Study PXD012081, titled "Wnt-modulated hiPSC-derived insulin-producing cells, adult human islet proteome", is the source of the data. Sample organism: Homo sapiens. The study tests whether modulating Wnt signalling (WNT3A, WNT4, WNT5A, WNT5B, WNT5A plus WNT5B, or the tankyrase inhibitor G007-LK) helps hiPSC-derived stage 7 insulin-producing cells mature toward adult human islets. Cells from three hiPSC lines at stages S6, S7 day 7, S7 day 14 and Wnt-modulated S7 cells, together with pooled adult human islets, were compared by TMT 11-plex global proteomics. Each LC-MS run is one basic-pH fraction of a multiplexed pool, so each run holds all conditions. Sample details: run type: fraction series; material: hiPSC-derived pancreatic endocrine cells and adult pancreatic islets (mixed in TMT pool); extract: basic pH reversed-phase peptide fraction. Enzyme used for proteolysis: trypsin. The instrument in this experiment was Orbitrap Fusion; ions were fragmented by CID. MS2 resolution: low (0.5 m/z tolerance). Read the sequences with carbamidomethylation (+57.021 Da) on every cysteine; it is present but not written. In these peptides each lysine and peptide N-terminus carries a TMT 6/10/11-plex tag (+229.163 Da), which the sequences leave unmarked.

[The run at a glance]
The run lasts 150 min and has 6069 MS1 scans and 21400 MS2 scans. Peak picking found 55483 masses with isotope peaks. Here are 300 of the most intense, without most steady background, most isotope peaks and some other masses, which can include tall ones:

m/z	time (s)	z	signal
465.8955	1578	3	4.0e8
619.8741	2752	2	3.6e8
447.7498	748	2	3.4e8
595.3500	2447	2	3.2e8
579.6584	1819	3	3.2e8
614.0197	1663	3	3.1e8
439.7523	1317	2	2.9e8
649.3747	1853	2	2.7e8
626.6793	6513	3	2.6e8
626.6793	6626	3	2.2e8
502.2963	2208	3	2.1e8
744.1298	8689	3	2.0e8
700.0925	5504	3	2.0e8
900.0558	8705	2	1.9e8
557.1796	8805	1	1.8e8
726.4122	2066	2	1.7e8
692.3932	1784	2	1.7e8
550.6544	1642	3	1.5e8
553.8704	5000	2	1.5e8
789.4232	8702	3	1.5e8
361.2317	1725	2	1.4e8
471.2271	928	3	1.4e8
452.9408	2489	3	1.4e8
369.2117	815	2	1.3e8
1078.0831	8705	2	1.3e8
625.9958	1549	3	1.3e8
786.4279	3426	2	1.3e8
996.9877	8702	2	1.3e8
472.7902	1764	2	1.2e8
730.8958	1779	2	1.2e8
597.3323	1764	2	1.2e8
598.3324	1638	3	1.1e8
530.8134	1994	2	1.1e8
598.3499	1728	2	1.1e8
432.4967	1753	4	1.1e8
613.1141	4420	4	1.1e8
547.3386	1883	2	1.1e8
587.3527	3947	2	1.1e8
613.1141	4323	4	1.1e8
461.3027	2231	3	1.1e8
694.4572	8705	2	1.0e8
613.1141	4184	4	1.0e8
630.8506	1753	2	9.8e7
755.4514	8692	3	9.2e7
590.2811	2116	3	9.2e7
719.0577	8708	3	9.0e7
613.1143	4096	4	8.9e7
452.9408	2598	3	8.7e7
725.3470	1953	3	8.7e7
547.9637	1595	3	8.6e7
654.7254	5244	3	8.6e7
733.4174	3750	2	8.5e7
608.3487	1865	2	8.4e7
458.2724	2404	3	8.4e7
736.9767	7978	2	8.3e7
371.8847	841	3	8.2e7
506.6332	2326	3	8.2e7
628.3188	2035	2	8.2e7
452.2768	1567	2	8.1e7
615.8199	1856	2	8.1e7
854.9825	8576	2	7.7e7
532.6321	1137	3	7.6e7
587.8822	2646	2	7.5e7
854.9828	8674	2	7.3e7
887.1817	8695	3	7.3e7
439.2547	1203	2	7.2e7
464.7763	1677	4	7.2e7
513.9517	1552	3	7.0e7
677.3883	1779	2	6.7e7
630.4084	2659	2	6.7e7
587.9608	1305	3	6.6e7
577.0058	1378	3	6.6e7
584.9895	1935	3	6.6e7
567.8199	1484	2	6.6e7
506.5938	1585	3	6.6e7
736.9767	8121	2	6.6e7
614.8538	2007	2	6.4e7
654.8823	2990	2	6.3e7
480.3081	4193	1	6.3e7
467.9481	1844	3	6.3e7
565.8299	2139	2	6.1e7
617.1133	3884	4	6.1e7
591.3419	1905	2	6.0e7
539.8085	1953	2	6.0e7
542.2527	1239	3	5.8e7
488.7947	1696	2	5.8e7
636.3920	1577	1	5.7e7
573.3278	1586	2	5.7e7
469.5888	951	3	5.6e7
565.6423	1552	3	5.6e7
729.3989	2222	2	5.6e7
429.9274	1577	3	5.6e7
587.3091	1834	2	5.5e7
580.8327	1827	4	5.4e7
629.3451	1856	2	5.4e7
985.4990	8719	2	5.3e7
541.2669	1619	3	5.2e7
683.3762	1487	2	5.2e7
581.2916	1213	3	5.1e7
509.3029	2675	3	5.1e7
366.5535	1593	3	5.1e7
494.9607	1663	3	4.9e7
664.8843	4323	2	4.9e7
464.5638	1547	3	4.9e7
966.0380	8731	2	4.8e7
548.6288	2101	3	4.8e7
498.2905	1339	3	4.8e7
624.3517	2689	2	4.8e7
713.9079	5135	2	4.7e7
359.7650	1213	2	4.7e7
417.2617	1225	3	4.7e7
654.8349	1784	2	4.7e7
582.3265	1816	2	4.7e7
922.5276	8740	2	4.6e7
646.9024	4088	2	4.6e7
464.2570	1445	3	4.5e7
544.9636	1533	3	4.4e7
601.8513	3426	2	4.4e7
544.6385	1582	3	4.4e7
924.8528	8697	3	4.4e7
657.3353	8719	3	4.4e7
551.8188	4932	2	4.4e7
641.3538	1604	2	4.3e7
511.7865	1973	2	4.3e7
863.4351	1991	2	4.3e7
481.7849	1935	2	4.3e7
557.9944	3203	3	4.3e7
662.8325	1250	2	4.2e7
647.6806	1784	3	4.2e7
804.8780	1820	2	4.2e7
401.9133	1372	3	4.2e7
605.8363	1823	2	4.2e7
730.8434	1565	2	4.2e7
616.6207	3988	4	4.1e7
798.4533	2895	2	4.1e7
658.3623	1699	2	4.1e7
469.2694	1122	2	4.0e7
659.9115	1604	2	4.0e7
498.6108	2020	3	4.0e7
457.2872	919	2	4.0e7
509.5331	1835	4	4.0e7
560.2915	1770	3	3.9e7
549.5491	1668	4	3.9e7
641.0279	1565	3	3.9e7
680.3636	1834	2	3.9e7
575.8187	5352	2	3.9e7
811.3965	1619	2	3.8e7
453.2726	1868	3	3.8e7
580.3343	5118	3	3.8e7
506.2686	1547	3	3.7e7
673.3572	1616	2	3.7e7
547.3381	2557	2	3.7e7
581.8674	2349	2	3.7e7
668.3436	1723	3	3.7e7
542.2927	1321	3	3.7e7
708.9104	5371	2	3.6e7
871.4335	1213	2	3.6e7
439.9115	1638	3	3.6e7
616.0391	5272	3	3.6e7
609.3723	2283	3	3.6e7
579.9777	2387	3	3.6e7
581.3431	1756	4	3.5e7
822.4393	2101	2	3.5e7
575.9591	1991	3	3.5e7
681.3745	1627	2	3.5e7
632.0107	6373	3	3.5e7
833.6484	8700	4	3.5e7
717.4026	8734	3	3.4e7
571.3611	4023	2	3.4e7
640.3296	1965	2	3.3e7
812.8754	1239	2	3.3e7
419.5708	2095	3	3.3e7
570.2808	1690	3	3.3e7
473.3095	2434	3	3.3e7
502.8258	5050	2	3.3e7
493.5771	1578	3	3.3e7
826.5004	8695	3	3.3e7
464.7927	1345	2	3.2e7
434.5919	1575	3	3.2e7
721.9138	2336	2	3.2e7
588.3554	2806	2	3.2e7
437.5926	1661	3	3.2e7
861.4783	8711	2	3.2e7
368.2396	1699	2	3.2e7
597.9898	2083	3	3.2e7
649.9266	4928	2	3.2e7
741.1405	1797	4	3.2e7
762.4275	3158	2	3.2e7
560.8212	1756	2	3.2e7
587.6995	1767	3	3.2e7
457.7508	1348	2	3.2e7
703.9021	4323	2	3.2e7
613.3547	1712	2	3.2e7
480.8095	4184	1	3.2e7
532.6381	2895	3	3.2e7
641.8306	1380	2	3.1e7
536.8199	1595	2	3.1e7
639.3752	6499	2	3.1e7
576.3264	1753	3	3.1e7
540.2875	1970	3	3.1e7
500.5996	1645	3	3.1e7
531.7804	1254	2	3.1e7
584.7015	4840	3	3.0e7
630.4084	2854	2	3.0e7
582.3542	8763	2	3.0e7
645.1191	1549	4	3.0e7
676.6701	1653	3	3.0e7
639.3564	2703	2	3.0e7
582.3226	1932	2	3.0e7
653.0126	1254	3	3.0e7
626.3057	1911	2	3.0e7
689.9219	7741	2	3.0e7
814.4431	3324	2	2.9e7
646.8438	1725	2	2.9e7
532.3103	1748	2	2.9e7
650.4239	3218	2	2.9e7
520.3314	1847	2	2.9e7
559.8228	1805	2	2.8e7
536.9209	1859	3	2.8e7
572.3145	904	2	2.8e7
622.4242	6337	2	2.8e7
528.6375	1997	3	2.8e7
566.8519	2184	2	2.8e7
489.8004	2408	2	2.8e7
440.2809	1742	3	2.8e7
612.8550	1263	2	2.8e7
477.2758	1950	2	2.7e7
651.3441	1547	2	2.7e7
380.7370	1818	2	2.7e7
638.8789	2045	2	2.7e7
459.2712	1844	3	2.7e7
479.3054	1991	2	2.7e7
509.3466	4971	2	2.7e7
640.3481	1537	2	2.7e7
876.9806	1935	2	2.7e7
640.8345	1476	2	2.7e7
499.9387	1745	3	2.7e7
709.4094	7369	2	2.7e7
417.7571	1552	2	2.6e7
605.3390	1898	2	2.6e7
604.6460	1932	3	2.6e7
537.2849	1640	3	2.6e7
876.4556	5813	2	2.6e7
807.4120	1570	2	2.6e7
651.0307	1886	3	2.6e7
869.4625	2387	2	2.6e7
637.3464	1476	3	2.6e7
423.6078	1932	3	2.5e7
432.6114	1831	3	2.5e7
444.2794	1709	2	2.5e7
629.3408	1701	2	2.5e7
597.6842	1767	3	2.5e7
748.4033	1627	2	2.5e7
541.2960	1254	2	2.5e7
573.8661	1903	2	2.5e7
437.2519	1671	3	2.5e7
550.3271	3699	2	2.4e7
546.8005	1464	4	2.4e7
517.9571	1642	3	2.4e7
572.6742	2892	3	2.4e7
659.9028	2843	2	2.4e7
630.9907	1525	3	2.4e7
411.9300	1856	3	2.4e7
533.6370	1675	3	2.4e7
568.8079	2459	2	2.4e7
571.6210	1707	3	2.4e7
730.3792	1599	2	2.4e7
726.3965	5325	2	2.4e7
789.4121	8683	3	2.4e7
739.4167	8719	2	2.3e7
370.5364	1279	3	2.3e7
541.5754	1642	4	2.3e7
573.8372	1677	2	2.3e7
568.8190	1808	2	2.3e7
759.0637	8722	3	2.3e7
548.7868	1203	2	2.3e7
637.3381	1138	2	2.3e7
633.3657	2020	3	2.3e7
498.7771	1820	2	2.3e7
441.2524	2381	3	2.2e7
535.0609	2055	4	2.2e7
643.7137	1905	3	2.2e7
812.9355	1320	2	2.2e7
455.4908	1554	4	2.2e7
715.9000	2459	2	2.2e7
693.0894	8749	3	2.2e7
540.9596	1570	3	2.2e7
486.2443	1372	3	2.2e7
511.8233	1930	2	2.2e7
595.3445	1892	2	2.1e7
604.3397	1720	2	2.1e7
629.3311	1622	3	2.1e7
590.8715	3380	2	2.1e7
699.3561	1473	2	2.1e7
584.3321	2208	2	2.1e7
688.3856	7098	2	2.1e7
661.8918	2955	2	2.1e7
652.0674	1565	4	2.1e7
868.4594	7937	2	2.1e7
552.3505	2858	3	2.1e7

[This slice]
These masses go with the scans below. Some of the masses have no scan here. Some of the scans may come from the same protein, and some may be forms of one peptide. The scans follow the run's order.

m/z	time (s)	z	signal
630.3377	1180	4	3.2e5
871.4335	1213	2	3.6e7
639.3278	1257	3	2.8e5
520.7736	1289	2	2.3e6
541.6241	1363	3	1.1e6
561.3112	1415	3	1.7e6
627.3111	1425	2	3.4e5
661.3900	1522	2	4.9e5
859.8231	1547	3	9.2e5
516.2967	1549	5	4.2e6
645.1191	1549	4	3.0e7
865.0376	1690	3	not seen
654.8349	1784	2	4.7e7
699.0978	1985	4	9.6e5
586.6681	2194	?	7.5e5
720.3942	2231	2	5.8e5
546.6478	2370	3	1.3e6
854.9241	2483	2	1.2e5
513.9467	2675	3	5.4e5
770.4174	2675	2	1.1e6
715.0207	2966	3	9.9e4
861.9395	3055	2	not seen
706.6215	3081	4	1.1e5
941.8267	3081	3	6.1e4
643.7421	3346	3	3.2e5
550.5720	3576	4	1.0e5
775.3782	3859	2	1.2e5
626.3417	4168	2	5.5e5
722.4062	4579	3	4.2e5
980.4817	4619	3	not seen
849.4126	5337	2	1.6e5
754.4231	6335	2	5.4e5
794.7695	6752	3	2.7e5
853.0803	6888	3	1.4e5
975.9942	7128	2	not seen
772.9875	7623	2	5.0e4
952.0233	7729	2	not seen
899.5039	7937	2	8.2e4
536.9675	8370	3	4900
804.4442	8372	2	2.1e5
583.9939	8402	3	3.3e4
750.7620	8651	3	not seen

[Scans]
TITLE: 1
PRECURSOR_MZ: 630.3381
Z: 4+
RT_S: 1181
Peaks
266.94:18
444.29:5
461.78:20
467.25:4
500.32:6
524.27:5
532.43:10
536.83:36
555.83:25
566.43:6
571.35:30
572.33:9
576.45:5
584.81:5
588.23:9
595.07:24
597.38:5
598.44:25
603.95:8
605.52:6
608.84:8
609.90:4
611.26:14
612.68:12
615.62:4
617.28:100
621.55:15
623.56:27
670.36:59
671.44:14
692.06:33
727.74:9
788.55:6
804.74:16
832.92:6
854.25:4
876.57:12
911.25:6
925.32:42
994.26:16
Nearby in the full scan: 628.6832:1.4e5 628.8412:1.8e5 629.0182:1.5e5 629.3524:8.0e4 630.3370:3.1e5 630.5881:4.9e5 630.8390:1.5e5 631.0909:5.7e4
Call: GAAAAVPSGPGAHGGGGGGGAQDKR
Confidence in the match: 99%
Explained peaks:
617.28,y19^3+
670.36,b6
925.32,y19^2+
536.83,y16^3+
692.06,y13^2+
571.35,b5
623.56,y12^2+
555.83,y17^3+
595.07,y11^2+
461.78,y13^3+
266.94,y2^2+
994.26,b23^2+
804.74,y16^2+
671.44,b6 M+1
876.57,y18^2+
532.43,y2
727.74,y14^2+
572.33,b5 M+1
832.92,y17^2+
566.43,y10^2+
500.32,b4
584.81,y18^3+

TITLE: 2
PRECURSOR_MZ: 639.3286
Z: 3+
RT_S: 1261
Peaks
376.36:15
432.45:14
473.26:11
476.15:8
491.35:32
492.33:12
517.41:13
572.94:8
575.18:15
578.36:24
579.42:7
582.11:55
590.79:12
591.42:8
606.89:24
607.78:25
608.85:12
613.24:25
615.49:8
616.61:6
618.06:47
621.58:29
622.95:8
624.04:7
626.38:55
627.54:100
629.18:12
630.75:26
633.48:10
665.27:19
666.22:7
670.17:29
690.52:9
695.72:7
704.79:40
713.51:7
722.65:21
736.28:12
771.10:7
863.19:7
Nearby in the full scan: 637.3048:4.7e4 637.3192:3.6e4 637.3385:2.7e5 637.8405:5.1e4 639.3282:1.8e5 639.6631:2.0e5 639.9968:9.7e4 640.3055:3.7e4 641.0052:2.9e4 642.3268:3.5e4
Call: VTM(+15.99)SQASTEASSDK
Confidence in the match: 99%
Explained peaks:
582.11,b9-H2O^2+
626.38,b10^2+
491.35,y2
670.17,b11^2+ or y11^2+
578.36,y3
665.27,y4
376.36,y1
517.41,b8-H2O^2+
492.33,y2 M+1
736.28,y5
590.79,b9^2+
473.26,y2-H2O
633.48,precursor-H2O^3+
713.51,b12^2+
579.42,y3 M+1
771.10,b13^2+
666.22,y4 M+1

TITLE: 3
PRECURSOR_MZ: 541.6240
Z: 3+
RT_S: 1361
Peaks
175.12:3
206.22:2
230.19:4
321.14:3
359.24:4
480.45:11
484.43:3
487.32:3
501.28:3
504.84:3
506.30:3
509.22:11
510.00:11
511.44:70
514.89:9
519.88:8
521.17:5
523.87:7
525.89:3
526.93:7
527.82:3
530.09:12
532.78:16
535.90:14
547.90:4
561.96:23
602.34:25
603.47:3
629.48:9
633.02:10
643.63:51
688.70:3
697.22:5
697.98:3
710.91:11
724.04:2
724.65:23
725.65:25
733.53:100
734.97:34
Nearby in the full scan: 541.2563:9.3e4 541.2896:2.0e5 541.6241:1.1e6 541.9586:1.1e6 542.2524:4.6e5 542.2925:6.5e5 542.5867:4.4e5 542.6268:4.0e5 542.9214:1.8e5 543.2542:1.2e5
Call: EQDKYYYR
Confidence in the match: 99%
Explained peaks:
511.44,y5^2+
643.63,b6^2+
602.34,b3
561.96,b5^2+
724.65,b7^2+
535.90,precursor-H2O^3+
480.45,b4^2+
633.02,y7^2+
359.24,b1
487.32,b2
175.12,y1
603.47,b3 M+1
321.14,y2-NH3
501.28,y3

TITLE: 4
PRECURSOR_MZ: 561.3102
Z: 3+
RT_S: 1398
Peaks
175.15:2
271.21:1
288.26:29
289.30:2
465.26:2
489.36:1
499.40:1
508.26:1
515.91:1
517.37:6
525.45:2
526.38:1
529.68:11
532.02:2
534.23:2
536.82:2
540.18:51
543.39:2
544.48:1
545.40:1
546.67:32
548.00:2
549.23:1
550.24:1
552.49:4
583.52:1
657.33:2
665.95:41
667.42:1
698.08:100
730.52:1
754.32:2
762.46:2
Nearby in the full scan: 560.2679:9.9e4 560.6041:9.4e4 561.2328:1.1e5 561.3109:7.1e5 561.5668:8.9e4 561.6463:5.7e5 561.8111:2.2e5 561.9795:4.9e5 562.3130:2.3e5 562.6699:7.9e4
Call: KTM(+15.99)VCAGGDIR
Confidence in the match: 90%
Explained peaks:
698.08,b9^2+
288.26,y2
517.37,y5
548.00,b5^2+

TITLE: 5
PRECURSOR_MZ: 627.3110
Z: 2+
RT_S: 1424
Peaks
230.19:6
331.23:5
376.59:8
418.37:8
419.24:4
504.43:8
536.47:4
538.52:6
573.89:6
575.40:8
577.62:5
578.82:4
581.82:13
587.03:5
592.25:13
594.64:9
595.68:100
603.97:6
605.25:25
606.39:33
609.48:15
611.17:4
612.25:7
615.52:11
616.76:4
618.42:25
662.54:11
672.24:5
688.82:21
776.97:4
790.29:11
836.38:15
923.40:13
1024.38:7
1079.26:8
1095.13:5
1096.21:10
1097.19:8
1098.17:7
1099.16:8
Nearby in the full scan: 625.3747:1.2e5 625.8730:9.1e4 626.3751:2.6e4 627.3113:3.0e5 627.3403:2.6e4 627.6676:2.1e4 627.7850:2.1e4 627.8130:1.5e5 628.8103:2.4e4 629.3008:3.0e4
Call: TSPFQCER
Confidence in the match: 98%
Explained peaks:
618.42,precursor-H2O^2+
836.38,y6
923.40,y7
592.25,y4
662.54,b4
790.29,b5
418.37,b2
331.23,b1

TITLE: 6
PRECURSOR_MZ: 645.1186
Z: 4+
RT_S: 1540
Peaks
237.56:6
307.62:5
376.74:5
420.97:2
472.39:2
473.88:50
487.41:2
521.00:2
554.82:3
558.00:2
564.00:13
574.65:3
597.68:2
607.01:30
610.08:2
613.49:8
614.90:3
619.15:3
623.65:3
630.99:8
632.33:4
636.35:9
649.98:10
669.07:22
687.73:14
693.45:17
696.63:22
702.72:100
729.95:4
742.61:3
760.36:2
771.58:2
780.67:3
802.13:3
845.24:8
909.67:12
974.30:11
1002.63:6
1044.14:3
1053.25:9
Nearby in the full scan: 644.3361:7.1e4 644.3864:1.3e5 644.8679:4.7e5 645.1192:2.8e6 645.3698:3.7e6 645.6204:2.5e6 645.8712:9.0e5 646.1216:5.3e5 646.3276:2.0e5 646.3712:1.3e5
Call: DKKAEGAATEEEGTPK
Confidence in the match: 99%
Explained peaks:
702.72,b2
607.01,b11^3+
669.07,b13^3+
564.00,b10^3+
909.67,b11^2+
974.30,b12^2+
649.98,b12^3+ or b6-H2O^2+
1053.25,b14^2+
613.49,y4-H2O
845.24,b10^2+
1002.63,b13^2+
237.56,y2^2+
780.67,b9^2+
742.61,y5-H2O
574.65,y3

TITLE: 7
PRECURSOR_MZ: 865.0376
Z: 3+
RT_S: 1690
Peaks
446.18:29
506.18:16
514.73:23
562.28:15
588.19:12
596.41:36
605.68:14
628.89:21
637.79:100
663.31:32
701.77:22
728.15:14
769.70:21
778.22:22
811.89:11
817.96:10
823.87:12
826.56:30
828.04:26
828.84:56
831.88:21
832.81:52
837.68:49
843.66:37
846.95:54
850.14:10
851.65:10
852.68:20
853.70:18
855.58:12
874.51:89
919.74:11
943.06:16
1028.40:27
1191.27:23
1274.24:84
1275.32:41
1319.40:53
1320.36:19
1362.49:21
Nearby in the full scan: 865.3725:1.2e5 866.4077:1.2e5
Call: NSMTPNPGYQPSM(+15.99)NTSDM(+31.99)MGR
Confidence in the match: 40%
Other candidates: NSMTPNPGYQPSM(+15.99)NTSDMM(+31.99)GR (40%)
These differ only in where the modification sits.
Explained peaks (first sequence):
637.79,y11^2+
1274.24,y11
828.84,y7
1319.40,b10
1275.32,y11 M+1
663.31,b4
1028.40,b8
1191.27,b9
514.73,b8^2+
701.77,y12^2+
1320.36,b10 M+1
943.06,y8
562.28,b3
728.15,y6
811.89,y14^2+

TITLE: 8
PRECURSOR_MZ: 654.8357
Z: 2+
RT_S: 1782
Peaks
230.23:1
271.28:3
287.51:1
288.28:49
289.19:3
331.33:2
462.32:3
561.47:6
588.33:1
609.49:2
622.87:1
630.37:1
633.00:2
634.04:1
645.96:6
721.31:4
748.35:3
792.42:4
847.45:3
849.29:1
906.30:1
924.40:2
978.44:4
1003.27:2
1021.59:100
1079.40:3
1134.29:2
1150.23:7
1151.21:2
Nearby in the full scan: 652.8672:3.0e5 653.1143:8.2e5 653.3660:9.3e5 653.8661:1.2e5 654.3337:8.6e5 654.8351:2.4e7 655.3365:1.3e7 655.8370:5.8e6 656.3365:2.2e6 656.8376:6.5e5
Call: TMVCAGGDIR
Confidence in the match: 99%
Explained peaks:
1021.59,b8
288.28,y2
561.47,b3
645.96,precursor-H2O^2+
978.44,y9
792.42,b5
721.31,b4
462.32,b2
847.45,y8
748.35,y7
271.28,y2-NH3

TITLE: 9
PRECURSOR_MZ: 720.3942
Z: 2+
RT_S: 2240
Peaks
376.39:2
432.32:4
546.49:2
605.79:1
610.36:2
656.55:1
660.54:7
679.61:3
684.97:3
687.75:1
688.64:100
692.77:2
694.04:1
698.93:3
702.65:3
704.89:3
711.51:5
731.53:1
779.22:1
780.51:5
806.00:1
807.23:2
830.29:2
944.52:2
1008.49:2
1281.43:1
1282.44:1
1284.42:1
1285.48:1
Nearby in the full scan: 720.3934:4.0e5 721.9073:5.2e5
Call: SDLDAVSM(+15.99)K
Confidence in the match: 90%
Explained peaks:
660.54,b4
711.51,precursor-H2O^2+
780.51,y5
432.32,b2
610.36,y3
830.29,b6
1008.49,y7
376.39,y1
731.53,b5

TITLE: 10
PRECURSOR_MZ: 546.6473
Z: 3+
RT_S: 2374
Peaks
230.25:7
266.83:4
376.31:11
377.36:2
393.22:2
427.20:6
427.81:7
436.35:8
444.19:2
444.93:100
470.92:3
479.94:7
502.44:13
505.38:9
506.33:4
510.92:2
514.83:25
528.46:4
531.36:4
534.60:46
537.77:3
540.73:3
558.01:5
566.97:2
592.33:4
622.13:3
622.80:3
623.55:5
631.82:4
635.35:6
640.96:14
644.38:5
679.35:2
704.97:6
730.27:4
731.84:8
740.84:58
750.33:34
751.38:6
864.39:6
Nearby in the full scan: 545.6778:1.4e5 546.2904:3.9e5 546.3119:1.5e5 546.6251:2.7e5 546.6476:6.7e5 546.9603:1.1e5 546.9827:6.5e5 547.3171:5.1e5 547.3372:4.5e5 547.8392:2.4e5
Call: YLEDGGLERK
Confidence in the match: 99%
Explained peaks:
444.93,y6^2+
750.33,b4
502.44,y7^2+
376.31,y1
635.35,b3
751.38,b4 M+1
864.39,b6
644.38,y3-NH3
631.82,b9^2+
377.36,y1 M+1
393.22,b1
566.97,y8^2+

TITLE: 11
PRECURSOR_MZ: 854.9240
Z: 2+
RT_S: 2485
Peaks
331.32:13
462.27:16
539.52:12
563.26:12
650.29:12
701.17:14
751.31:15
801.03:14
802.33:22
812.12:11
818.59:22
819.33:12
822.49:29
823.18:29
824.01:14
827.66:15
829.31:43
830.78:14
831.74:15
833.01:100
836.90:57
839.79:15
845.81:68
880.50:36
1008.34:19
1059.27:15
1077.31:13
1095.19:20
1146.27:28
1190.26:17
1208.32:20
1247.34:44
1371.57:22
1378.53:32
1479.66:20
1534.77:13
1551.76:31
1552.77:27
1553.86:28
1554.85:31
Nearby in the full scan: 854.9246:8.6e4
Call: TMTSTEQSLYYR
Confidence in the match: 99%
Explained peaks:
845.81,precursor-H2O^2+
1247.34,y10
829.31,y6
880.50,b6
1378.53,y11
1146.27,y9
1371.57,b10
1095.19,b8
1208.32,b9
1008.34,b7
462.27,b2
751.31,b5
1059.27,y8
701.17,y5
1534.77,b11
1077.31,b8-H2O
331.32,b1
563.26,b3
650.29,b4

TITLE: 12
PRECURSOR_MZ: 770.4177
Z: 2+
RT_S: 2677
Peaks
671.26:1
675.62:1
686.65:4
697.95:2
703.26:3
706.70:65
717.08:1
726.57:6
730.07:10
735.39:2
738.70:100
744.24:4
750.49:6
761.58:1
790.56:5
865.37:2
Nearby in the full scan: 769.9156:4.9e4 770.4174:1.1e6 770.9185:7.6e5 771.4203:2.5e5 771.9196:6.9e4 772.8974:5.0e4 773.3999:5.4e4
Call: M(+15.99)NALDLNM(+15.99)K
Confidence in the match: 90%
Explained peaks:
750.49,y4
790.56,b5

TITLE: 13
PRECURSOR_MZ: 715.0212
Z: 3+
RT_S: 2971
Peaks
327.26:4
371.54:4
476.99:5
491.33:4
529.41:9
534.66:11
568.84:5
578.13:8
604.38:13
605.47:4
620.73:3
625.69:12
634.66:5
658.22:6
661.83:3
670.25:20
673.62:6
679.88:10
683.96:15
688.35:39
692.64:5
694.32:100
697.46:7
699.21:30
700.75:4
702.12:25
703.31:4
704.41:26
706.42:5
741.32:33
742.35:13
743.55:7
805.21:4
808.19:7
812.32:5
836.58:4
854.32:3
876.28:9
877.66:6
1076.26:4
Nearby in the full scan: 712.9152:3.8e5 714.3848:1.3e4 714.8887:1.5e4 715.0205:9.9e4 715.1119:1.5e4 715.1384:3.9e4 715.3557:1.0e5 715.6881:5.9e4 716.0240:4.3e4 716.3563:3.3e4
Call: CTLHPNDSLAM(+15.99)EGPLSR
Confidence in the match: 99%
Explained peaks:
741.32,b4
702.12,y13^2+
670.25,b10^2+
604.38,b3
742.35,b4 M+1
625.69,b9-H2O^2+ or b9-NH3^2+
534.66,b7^2+
876.28,y8
529.41,y5
578.13,b8^2+
877.66,y16^2+
658.22,y6
568.84,b8-H2O^2+
805.21,y7
836.58,b13^2+
605.47,b3 M+1
491.33,b2

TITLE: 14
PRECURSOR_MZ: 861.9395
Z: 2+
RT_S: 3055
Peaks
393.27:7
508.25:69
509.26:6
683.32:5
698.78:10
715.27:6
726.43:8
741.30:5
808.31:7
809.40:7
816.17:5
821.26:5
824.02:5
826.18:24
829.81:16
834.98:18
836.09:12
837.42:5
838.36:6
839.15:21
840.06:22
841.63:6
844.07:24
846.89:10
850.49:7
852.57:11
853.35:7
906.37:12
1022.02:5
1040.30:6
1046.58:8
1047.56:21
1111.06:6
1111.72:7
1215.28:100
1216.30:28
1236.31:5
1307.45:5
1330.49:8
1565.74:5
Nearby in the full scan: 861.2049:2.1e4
Call: YDPSCTSPVALQR
Confidence in the match: 99%
Explained peaks:
1215.28,y11
508.25,b2
1216.30,y11 M+1
852.57,b5
1330.49,y12
393.27,b1
509.26,b2 M+1
1040.30,b7
683.32,y6
1307.45,b10

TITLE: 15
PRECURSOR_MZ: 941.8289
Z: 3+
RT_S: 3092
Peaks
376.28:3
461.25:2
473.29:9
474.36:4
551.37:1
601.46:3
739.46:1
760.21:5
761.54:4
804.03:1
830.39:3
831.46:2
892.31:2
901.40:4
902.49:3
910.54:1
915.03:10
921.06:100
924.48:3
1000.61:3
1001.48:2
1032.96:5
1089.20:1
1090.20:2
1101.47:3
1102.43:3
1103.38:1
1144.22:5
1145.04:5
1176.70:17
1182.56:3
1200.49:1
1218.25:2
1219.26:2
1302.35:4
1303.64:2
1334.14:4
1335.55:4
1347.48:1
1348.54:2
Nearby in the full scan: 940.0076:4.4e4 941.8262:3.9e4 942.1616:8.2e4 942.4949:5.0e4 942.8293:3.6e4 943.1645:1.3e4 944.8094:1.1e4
Call: SGSPSDNSGAEEM(+15.99)EVSLAKPK
Confidence in the match: 99%
Explained peaks:
473.29,y2
760.21,b6
474.36,y2 M+1
901.40,y4
830.39,y3
1101.47,y6
376.28,y1
1347.48,b12

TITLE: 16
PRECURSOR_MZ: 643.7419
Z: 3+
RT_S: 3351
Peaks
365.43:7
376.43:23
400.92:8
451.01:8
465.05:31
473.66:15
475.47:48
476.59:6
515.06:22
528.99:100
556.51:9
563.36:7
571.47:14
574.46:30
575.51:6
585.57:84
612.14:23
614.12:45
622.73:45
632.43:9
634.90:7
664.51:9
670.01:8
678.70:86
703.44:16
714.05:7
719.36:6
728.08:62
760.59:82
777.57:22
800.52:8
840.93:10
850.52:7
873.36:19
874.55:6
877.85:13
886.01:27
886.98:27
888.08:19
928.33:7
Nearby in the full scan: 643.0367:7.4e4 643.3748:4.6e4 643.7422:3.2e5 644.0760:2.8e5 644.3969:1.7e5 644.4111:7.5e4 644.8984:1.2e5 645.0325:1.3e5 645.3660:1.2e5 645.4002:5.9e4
Call: KAAAQQLGEVVK
Confidence in the match: 99%
Explained peaks:
528.99,b6^2+
678.70,b9^2+
585.57,b7^2+
760.59,y5
728.08,b10^2+
475.47,y2
614.12,b8^2+
465.05,b5^2+
574.46,y3
376.43,y1
777.57,b11^2+
703.44,y4
556.51,y3-H2O or y8-H2O^2+
400.92,b4^2+
800.52,b4
365.43,b3^2+
575.51,y3 M+1
476.59,y2 M+1

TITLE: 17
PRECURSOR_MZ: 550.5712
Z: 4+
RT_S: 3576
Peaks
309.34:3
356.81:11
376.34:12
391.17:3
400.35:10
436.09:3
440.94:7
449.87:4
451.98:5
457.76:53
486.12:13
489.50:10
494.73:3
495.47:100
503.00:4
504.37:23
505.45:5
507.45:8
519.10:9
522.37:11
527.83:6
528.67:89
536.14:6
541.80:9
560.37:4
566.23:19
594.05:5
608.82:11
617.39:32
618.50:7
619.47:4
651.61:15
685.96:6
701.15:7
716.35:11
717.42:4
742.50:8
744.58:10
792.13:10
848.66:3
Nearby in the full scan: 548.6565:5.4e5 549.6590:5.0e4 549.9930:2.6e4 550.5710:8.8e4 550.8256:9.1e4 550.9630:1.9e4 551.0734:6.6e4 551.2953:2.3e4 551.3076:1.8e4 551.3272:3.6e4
Call: DDHDSVDKIVIQK
Confidence in the match: 99%
Explained peaks:
495.47,b9^3+
528.67,b10^3+
457.76,b8^3+
617.39,y3
504.37,y2
566.23,b11^3+
651.61,y7^2+
376.34,y1
608.82,b12^3+
356.81,b4^2+
716.35,y4
744.58,y9^2+
400.35,b5^2+
792.13,b10^2+
507.45,b7^2+
742.50,b9^2+
701.15,y8^2+
618.50,y3 M+1
685.96,b8^2+
505.45,y2 M+1
594.05,y6^2+
449.87,b6^2+
717.42,y4 M+1
309.34,y3^2+
848.66,b11^2+

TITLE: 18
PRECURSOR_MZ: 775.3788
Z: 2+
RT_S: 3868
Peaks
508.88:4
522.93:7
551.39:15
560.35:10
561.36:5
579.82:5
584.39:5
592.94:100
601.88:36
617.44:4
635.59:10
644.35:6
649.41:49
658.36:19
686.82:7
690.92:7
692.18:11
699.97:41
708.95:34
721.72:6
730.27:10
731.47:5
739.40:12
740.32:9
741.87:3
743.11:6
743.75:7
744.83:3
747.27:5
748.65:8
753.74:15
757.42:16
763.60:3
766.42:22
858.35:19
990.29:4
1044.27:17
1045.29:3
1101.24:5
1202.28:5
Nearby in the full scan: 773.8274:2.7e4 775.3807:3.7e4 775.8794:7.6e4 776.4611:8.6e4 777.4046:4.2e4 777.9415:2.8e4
Call: SHFEQWGTLTD
Confidence in the match: 99%
Explained peaks:
601.88,b8^2+
708.95,b10^2+
766.42,precursor-H2O^2+
658.36,b9^2+
858.35,b5
1044.27,b6
551.39,b7^2+
692.18,y6
730.27,b4
1101.24,b7
1202.28,b8
617.44,y10^2+
1045.29,b6 M+1

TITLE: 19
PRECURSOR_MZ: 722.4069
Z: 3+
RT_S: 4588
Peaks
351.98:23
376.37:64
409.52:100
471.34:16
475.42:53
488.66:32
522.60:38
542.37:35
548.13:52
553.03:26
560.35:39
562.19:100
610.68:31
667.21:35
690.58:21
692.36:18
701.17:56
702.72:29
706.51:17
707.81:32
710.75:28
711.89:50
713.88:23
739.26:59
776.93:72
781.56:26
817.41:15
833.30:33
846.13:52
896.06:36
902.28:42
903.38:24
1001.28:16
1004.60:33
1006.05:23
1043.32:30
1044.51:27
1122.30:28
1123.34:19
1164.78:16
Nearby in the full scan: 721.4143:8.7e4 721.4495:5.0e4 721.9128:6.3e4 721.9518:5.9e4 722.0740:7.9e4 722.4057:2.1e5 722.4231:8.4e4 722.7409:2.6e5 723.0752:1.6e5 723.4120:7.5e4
Call: KDDGTFPLDNEVK
Confidence in the match: 99%
Explained peaks:
409.52,b3^2+
562.19,b6^2+
376.37,y1
475.42,y2
846.13,b11^2+
522.60,y7^2+
667.21,b8^2+
833.30,y5
610.68,b7^2+
1043.32,y7
553.03,b6-H2O^2+
781.56,b10^2+
351.98,b2^2+
817.41,b3

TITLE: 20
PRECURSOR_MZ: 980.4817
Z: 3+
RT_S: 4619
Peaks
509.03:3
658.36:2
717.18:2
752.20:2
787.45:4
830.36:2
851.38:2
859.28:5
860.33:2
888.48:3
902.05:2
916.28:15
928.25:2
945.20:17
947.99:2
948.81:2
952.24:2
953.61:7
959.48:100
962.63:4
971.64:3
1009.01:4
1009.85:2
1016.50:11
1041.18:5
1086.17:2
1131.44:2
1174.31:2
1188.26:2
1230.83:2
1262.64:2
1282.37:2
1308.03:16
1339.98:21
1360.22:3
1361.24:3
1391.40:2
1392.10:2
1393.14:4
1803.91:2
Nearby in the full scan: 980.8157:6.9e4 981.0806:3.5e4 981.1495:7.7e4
Call: WIEETTAQQEM(+15.99)MKPGQAEDSR
Confidence in the match: 50%
Other candidates: WIEETTAQQEMM(+15.99)KPGQAEDSR (35%)
These differ only in where the modification sits.
Explained peaks (first sequence):
1339.98,b19^2+
859.28,y8
1041.18,b13^2+
787.45,b4
971.64,b6-H2O
888.48,b5
1282.37,b18^2+
658.36,b3
1262.64,y20^2+
860.33,y8 M+1

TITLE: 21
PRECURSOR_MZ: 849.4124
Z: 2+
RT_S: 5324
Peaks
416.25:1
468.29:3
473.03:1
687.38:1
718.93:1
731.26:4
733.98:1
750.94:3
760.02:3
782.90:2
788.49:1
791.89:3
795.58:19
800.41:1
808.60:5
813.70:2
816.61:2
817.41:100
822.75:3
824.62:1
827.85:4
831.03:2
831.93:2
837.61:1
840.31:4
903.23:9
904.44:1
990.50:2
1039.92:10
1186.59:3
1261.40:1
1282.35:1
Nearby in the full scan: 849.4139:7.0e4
Call: WGTLTDCVVM(+15.99)RD
Confidence in the match: 99%
Explained peaks:
795.58,y6
903.23,b6
840.31,precursor-H2O^2+

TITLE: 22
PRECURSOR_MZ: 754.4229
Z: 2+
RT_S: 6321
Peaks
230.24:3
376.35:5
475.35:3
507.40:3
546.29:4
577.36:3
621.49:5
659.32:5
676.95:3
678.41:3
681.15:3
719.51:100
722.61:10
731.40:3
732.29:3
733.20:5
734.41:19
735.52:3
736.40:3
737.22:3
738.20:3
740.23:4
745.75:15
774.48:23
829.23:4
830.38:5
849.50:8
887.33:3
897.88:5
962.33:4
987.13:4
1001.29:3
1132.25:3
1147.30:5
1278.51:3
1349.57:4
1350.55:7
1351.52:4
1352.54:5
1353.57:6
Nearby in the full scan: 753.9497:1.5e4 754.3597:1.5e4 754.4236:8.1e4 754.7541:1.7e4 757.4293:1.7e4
Call: MNALDLNMK
Confidence in the match: 99%
Explained peaks:
774.48,b5
734.41,y4
745.75,precursor-H2O^2+
849.50,y5
376.35,y1
621.49,y3
659.32,b4
546.29,b3
475.35,b2
887.33,b6
735.52,y4 M+1
507.40,y2

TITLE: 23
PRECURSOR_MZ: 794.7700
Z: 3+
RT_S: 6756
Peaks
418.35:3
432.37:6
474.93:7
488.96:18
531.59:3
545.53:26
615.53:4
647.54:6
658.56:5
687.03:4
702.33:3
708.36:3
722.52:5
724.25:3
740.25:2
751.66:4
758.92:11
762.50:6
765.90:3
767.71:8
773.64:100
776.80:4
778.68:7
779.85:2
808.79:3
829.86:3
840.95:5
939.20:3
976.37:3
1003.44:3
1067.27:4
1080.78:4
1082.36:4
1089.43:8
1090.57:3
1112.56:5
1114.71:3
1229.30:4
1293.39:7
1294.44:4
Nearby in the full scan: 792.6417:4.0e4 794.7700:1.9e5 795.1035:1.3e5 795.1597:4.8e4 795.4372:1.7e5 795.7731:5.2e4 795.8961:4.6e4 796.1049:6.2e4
Call: EKFILPEGASQGM(+15.99)TPFR
Confidence in the match: 99%
Explained peaks:
545.53,b5^2+
488.96,b4^2+
1089.43,b5
1293.39,y12
722.52,b9^2+
687.03,b8^2+
1067.27,y10
1294.44,y12 M+1
765.90,b10^2+
939.20,y8
1090.57,b5 M+1
976.37,b4
829.86,b11^2+
724.25,y6

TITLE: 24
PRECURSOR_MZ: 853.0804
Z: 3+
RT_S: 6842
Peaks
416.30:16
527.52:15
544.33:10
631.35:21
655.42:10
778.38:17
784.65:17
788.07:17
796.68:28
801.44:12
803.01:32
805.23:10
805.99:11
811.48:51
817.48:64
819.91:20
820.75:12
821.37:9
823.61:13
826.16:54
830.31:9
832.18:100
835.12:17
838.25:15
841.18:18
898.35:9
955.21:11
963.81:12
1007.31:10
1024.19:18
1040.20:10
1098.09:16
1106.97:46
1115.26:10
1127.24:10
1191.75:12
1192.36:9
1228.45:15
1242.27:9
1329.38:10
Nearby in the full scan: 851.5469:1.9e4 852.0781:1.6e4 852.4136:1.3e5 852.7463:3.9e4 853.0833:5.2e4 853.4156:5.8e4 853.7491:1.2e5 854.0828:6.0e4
Call: AILQENGCLSDSDM(+15.99)FSQAGLR
Confidence in the match: 99%
Explained peaks:
1106.97,b18^2+
631.35,y6
784.65,b5
778.38,y7
416.30,y4
1098.09,b18-H2O^2+
527.52,b3
655.42,b4
544.33,y5
1192.36,b20^2+
898.35,b6
830.31,y15^2+

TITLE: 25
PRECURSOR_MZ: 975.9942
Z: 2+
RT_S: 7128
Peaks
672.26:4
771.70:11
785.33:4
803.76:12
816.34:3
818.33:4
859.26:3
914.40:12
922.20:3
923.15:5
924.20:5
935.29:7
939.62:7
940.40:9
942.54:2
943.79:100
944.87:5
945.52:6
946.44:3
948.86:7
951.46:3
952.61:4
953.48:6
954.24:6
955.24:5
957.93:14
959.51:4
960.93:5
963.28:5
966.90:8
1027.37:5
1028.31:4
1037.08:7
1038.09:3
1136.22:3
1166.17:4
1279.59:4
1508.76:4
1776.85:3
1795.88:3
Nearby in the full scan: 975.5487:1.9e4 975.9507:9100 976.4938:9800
Call: NVTQIEPFCLETDR
Confidence in the match: 90%
Explained peaks:
914.40,b6
940.40,y7
966.90,precursor-H2O^2+
1508.76,y12
1279.59,y10
785.33,b5
672.26,b4
1776.85,b13

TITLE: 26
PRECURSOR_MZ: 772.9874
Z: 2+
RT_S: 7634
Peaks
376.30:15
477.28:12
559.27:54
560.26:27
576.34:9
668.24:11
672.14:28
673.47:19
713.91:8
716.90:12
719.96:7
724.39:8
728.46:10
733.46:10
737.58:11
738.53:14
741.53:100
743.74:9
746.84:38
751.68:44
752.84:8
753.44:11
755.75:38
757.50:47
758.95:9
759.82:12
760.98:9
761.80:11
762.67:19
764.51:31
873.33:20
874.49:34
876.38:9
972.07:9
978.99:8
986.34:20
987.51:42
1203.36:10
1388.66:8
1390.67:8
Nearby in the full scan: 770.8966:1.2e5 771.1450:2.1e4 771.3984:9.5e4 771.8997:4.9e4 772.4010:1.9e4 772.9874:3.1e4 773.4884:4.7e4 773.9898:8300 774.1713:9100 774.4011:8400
Call: LTDLPTVVTK
Confidence in the match: 99%
Explained peaks:
559.27,b3
672.14,b4
873.33,y6
986.34,y7
376.30,y1
477.28,y2
576.34,y3

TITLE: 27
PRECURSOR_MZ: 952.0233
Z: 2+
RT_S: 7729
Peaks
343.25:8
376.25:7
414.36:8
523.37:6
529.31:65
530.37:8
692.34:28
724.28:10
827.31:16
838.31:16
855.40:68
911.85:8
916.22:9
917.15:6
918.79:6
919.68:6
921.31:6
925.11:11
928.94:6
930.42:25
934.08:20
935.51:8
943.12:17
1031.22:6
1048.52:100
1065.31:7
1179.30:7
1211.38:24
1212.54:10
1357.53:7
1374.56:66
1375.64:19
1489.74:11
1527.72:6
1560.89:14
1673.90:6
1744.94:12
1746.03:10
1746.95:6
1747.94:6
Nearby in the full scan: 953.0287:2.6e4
Call: LADYYPINSNFK
Confidence in the match: 99%
Explained peaks:
1048.52,y7
855.40,b5
1374.56,y9
529.31,b3
692.34,b4
1211.38,y8
1375.64,y9 M+1
943.12,precursor-H2O^2+
827.31,a5
838.31,y5
1560.89,y11
1489.74,y10
724.28,y4
1212.54,y8 M+1
414.36,b2
343.25,b1
530.37,b3 M+1
1357.53,y9-NH3
1065.31,b7
376.25,y1
523.37,y2
1527.72,b11

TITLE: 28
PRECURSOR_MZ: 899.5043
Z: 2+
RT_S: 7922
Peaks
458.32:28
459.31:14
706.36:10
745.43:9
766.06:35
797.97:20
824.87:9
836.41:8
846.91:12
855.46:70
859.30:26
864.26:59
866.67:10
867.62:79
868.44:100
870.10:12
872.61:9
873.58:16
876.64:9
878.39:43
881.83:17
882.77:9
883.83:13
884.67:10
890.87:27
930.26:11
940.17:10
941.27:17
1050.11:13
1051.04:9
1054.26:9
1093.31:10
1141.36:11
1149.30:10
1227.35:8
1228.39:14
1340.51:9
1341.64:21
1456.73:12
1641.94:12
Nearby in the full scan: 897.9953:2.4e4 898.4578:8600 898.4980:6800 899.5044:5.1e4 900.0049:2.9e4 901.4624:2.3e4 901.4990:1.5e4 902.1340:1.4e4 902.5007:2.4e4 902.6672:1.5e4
Call: LDLSSLAYSGKDA
Confidence in the match: 99%
Explained peaks:
855.46,b12^2+
458.32,b2
706.36,y5
745.43,b5
1340.51,y11

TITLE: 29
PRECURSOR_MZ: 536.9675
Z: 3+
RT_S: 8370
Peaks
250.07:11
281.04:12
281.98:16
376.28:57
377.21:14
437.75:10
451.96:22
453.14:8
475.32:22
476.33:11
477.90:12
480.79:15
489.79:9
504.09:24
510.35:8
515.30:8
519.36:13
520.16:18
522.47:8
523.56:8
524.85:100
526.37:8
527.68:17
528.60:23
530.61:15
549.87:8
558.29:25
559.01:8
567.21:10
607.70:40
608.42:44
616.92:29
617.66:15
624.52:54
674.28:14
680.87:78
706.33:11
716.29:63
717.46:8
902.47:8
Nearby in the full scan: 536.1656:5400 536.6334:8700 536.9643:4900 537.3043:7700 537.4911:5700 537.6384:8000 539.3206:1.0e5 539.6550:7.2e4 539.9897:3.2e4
Call: WNWWGSSVK at M+1
Confidence in the match: 90%
Explained peaks:
716.29,b3
376.28,y1
607.70,b8-H2O^2+
616.92,b8^2+
558.29,b7-H2O^2+
451.96,b4^2+
475.32,y2
281.98,y3^2+
377.21,y1 M+1
706.33,y5
567.21,b7^2+
902.47,b4
717.46,b3 M+1

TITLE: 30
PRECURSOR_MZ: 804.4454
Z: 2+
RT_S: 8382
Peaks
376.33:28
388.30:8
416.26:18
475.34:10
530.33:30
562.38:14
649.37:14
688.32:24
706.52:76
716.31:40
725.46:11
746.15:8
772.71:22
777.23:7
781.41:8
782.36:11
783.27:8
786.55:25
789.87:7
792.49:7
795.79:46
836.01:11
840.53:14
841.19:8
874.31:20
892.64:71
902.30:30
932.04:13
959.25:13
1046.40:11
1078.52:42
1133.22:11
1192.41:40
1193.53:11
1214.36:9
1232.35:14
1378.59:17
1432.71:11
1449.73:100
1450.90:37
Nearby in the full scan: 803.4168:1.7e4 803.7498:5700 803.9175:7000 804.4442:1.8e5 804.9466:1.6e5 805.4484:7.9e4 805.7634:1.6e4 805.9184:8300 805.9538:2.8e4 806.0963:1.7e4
Call: WNWWGSSVK
Confidence in the match: 90%
Explained peaks:
706.52,y5
892.64,y6
795.79,precursor-H2O^2+
1078.52,y7
1192.41,y8
716.31,b3
902.30,b4
530.33,b2
376.33,y1
688.32,a3
416.26,b1
1232.35,b8
649.37,y4
562.38,y3
959.25,b5
1193.53,y8 M+1
1046.40,b6
475.34,y2
388.30,a1

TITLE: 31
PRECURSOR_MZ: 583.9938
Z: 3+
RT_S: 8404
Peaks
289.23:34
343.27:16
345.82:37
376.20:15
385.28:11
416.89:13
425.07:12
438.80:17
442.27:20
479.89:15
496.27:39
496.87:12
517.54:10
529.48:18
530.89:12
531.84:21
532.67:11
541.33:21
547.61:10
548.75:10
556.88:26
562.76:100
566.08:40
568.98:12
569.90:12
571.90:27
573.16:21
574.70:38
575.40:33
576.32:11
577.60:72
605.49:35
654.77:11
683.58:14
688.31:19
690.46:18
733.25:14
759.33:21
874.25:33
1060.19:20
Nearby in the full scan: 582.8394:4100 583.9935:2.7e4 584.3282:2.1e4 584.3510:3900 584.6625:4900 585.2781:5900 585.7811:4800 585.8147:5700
Call: LPHLWDAM(+15.99)VGPLR
Confidence in the match: 99%
Explained peaks:
496.27,b6^2+
345.82,b4^2+
605.49,b8^2+
289.23,b3^2+
874.25,y8
541.33,y5
531.84,b7^2+
759.33,y7
442.27,y4
688.31,y6
690.46,b4
438.80,b5^2+
343.27,b1
683.58,b10^2+
530.89,y9^2+
654.77,b9^2+
385.28,y3

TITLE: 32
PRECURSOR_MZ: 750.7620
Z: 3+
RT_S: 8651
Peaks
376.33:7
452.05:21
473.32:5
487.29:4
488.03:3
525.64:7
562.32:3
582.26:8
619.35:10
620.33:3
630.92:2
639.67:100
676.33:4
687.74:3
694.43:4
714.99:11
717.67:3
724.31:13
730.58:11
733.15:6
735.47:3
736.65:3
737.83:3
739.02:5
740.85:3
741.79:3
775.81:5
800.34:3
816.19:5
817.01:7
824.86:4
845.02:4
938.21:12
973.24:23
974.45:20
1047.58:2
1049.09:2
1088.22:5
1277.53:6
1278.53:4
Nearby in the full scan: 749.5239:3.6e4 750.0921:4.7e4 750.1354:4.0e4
Call: KLSDFIDPQEGWK
Confidence in the match: 99%
Explained peaks:
639.67,b7^2+
973.24,y6
452.05,b4^2+
938.21,b12^2+
619.35,y3
582.26,b6^2+
1277.53,b7
816.19,b10^2+
775.81,y11^2+
1088.22,y7
1278.53,b7 M+1
845.02,b11^2+
487.29,y6^2+
562.32,y2
620.33,y3 M+1
687.74,b8^2+

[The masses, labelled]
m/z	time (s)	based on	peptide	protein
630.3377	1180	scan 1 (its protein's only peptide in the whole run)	GAAAAVPSGPGAHGGGGGGGAQDKR	KCTD8 (rests on one peptide)
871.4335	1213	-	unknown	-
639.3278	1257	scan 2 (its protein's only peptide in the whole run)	VTM(+15.99)SQASTEASSDK	PADI2 (rests on one peptide)
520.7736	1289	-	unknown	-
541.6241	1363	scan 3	EQDKYYYR	PFKFB3
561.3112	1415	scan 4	KTM(+15.99)VCAGGDIR	CELA3B
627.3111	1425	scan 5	TSPFQCER	FBLN7
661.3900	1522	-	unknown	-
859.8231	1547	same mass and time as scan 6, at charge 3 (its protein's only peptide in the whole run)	DKKAEGAATEEEGTPK	BASP1 (rests on one peptide)
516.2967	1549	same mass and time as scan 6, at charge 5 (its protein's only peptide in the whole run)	DKKAEGAATEEEGTPK	BASP1 (rests on one peptide)
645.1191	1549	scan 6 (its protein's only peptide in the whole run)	DKKAEGAATEEEGTPK	BASP1 (rests on one peptide)
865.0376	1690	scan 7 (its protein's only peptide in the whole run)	NSMTPNPGYQPSM(+15.99)NTSDM(+31.99)MGR (only a guess)	ARID1A, if the peptide is right (rests on one peptide)
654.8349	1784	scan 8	TMVCAGGDIR	CELA3B
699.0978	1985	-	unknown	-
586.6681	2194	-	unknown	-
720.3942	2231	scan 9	SDLDAVSM(+15.99)K	MACF1
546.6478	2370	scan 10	YLEDGGLERK	EPHX1
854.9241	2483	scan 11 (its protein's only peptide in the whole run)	TMTSTEQSLYYR	GREB1 (rests on one peptide)
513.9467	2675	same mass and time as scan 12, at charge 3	M(+15.99)NALDLNM(+15.99)K	HMOX2
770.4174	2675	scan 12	M(+15.99)NALDLNM(+15.99)K	HMOX2
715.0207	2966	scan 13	CTLHPNDSLAM(+15.99)EGPLSR	LLGL1
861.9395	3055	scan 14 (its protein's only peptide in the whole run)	YDPSCTSPVALQR	ATP7B (rests on one peptide)
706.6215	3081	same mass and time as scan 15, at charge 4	SGSPSDNSGAEEM(+15.99)EVSLAKPK	AKT1
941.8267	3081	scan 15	SGSPSDNSGAEEM(+15.99)EVSLAKPK	AKT1
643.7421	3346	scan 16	KAAAQQLGEVVK	BTAF1
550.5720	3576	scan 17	DDHDSVDKIVIQK	HNRNPA1 (or a close relative)
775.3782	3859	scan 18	SHFEQWGTLTD	HNRNPA1 (or a close relative)
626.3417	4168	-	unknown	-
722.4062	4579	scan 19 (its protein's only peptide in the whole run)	KDDGTFPLDNEVK	DEPTOR (rests on one peptide)
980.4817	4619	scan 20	WIEETTAQQEM(+15.99)MKPGQAEDSR (site uncertain)	MACF1
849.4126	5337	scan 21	WGTLTDCVVM(+15.99)RD	HNRNPA1 (or a close relative)
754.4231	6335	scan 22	MNALDLNMK	HMOX2
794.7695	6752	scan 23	EKFILPEGASQGM(+15.99)TPFR	MACF1
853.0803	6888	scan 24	AILQENGCLSDSDM(+15.99)FSQAGLR	LRPPRC
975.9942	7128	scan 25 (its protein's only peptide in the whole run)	NVTQIEPFCLETDR	TPX2 (rests on one peptide)
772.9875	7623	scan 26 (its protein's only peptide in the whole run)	LTDLPTVVTK	ZBED4 (rests on one peptide)
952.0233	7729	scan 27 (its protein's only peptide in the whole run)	LADYYPINSNFK	SLC4A4 (rests on one peptide)
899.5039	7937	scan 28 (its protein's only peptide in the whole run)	LDLSSLAYSGKDA	FXN (rests on one peptide)
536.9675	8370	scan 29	WNWWGSSVK at M+1	CELA3B
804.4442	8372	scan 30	WNWWGSSVK	CELA3B
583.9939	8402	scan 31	LPHLWDAM(+15.99)VGPLR	BTAF1
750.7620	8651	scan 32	KLSDFIDPQEGWK	IRAK4

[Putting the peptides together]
- Scans 4, 8, 29 and 30: 3 peptides of Chymotrypsin-like elastase family member 3B (CELA3B, P08861). These scans cover residues 191-210 of its 270 residues.
- Scans 9, 20 and 23: 3 peptides of Microtubule-actin cross-linking factor 1, isoforms 1/2/3/4/5 (MACF1, Q9UPN3). These scans cover residues 1106-1114, 1290-1310 and 7200-7216 of its 7388 residues.
- Scans 16 and 31: 2 peptides of TATA-binding protein-associated factor 172 (BTAF1, O14981). These scans cover residues 23-34 and 1046-1058 of its 1849 residues.
- Scans 17, 18 and 21: 3 peptides of Heterogeneous nuclear ribonucleoprotein A1 (HNRNPA1, P09651). These scans cover residues 32-48 and 154-166 of its 372 residues. Each could also come from a close relative.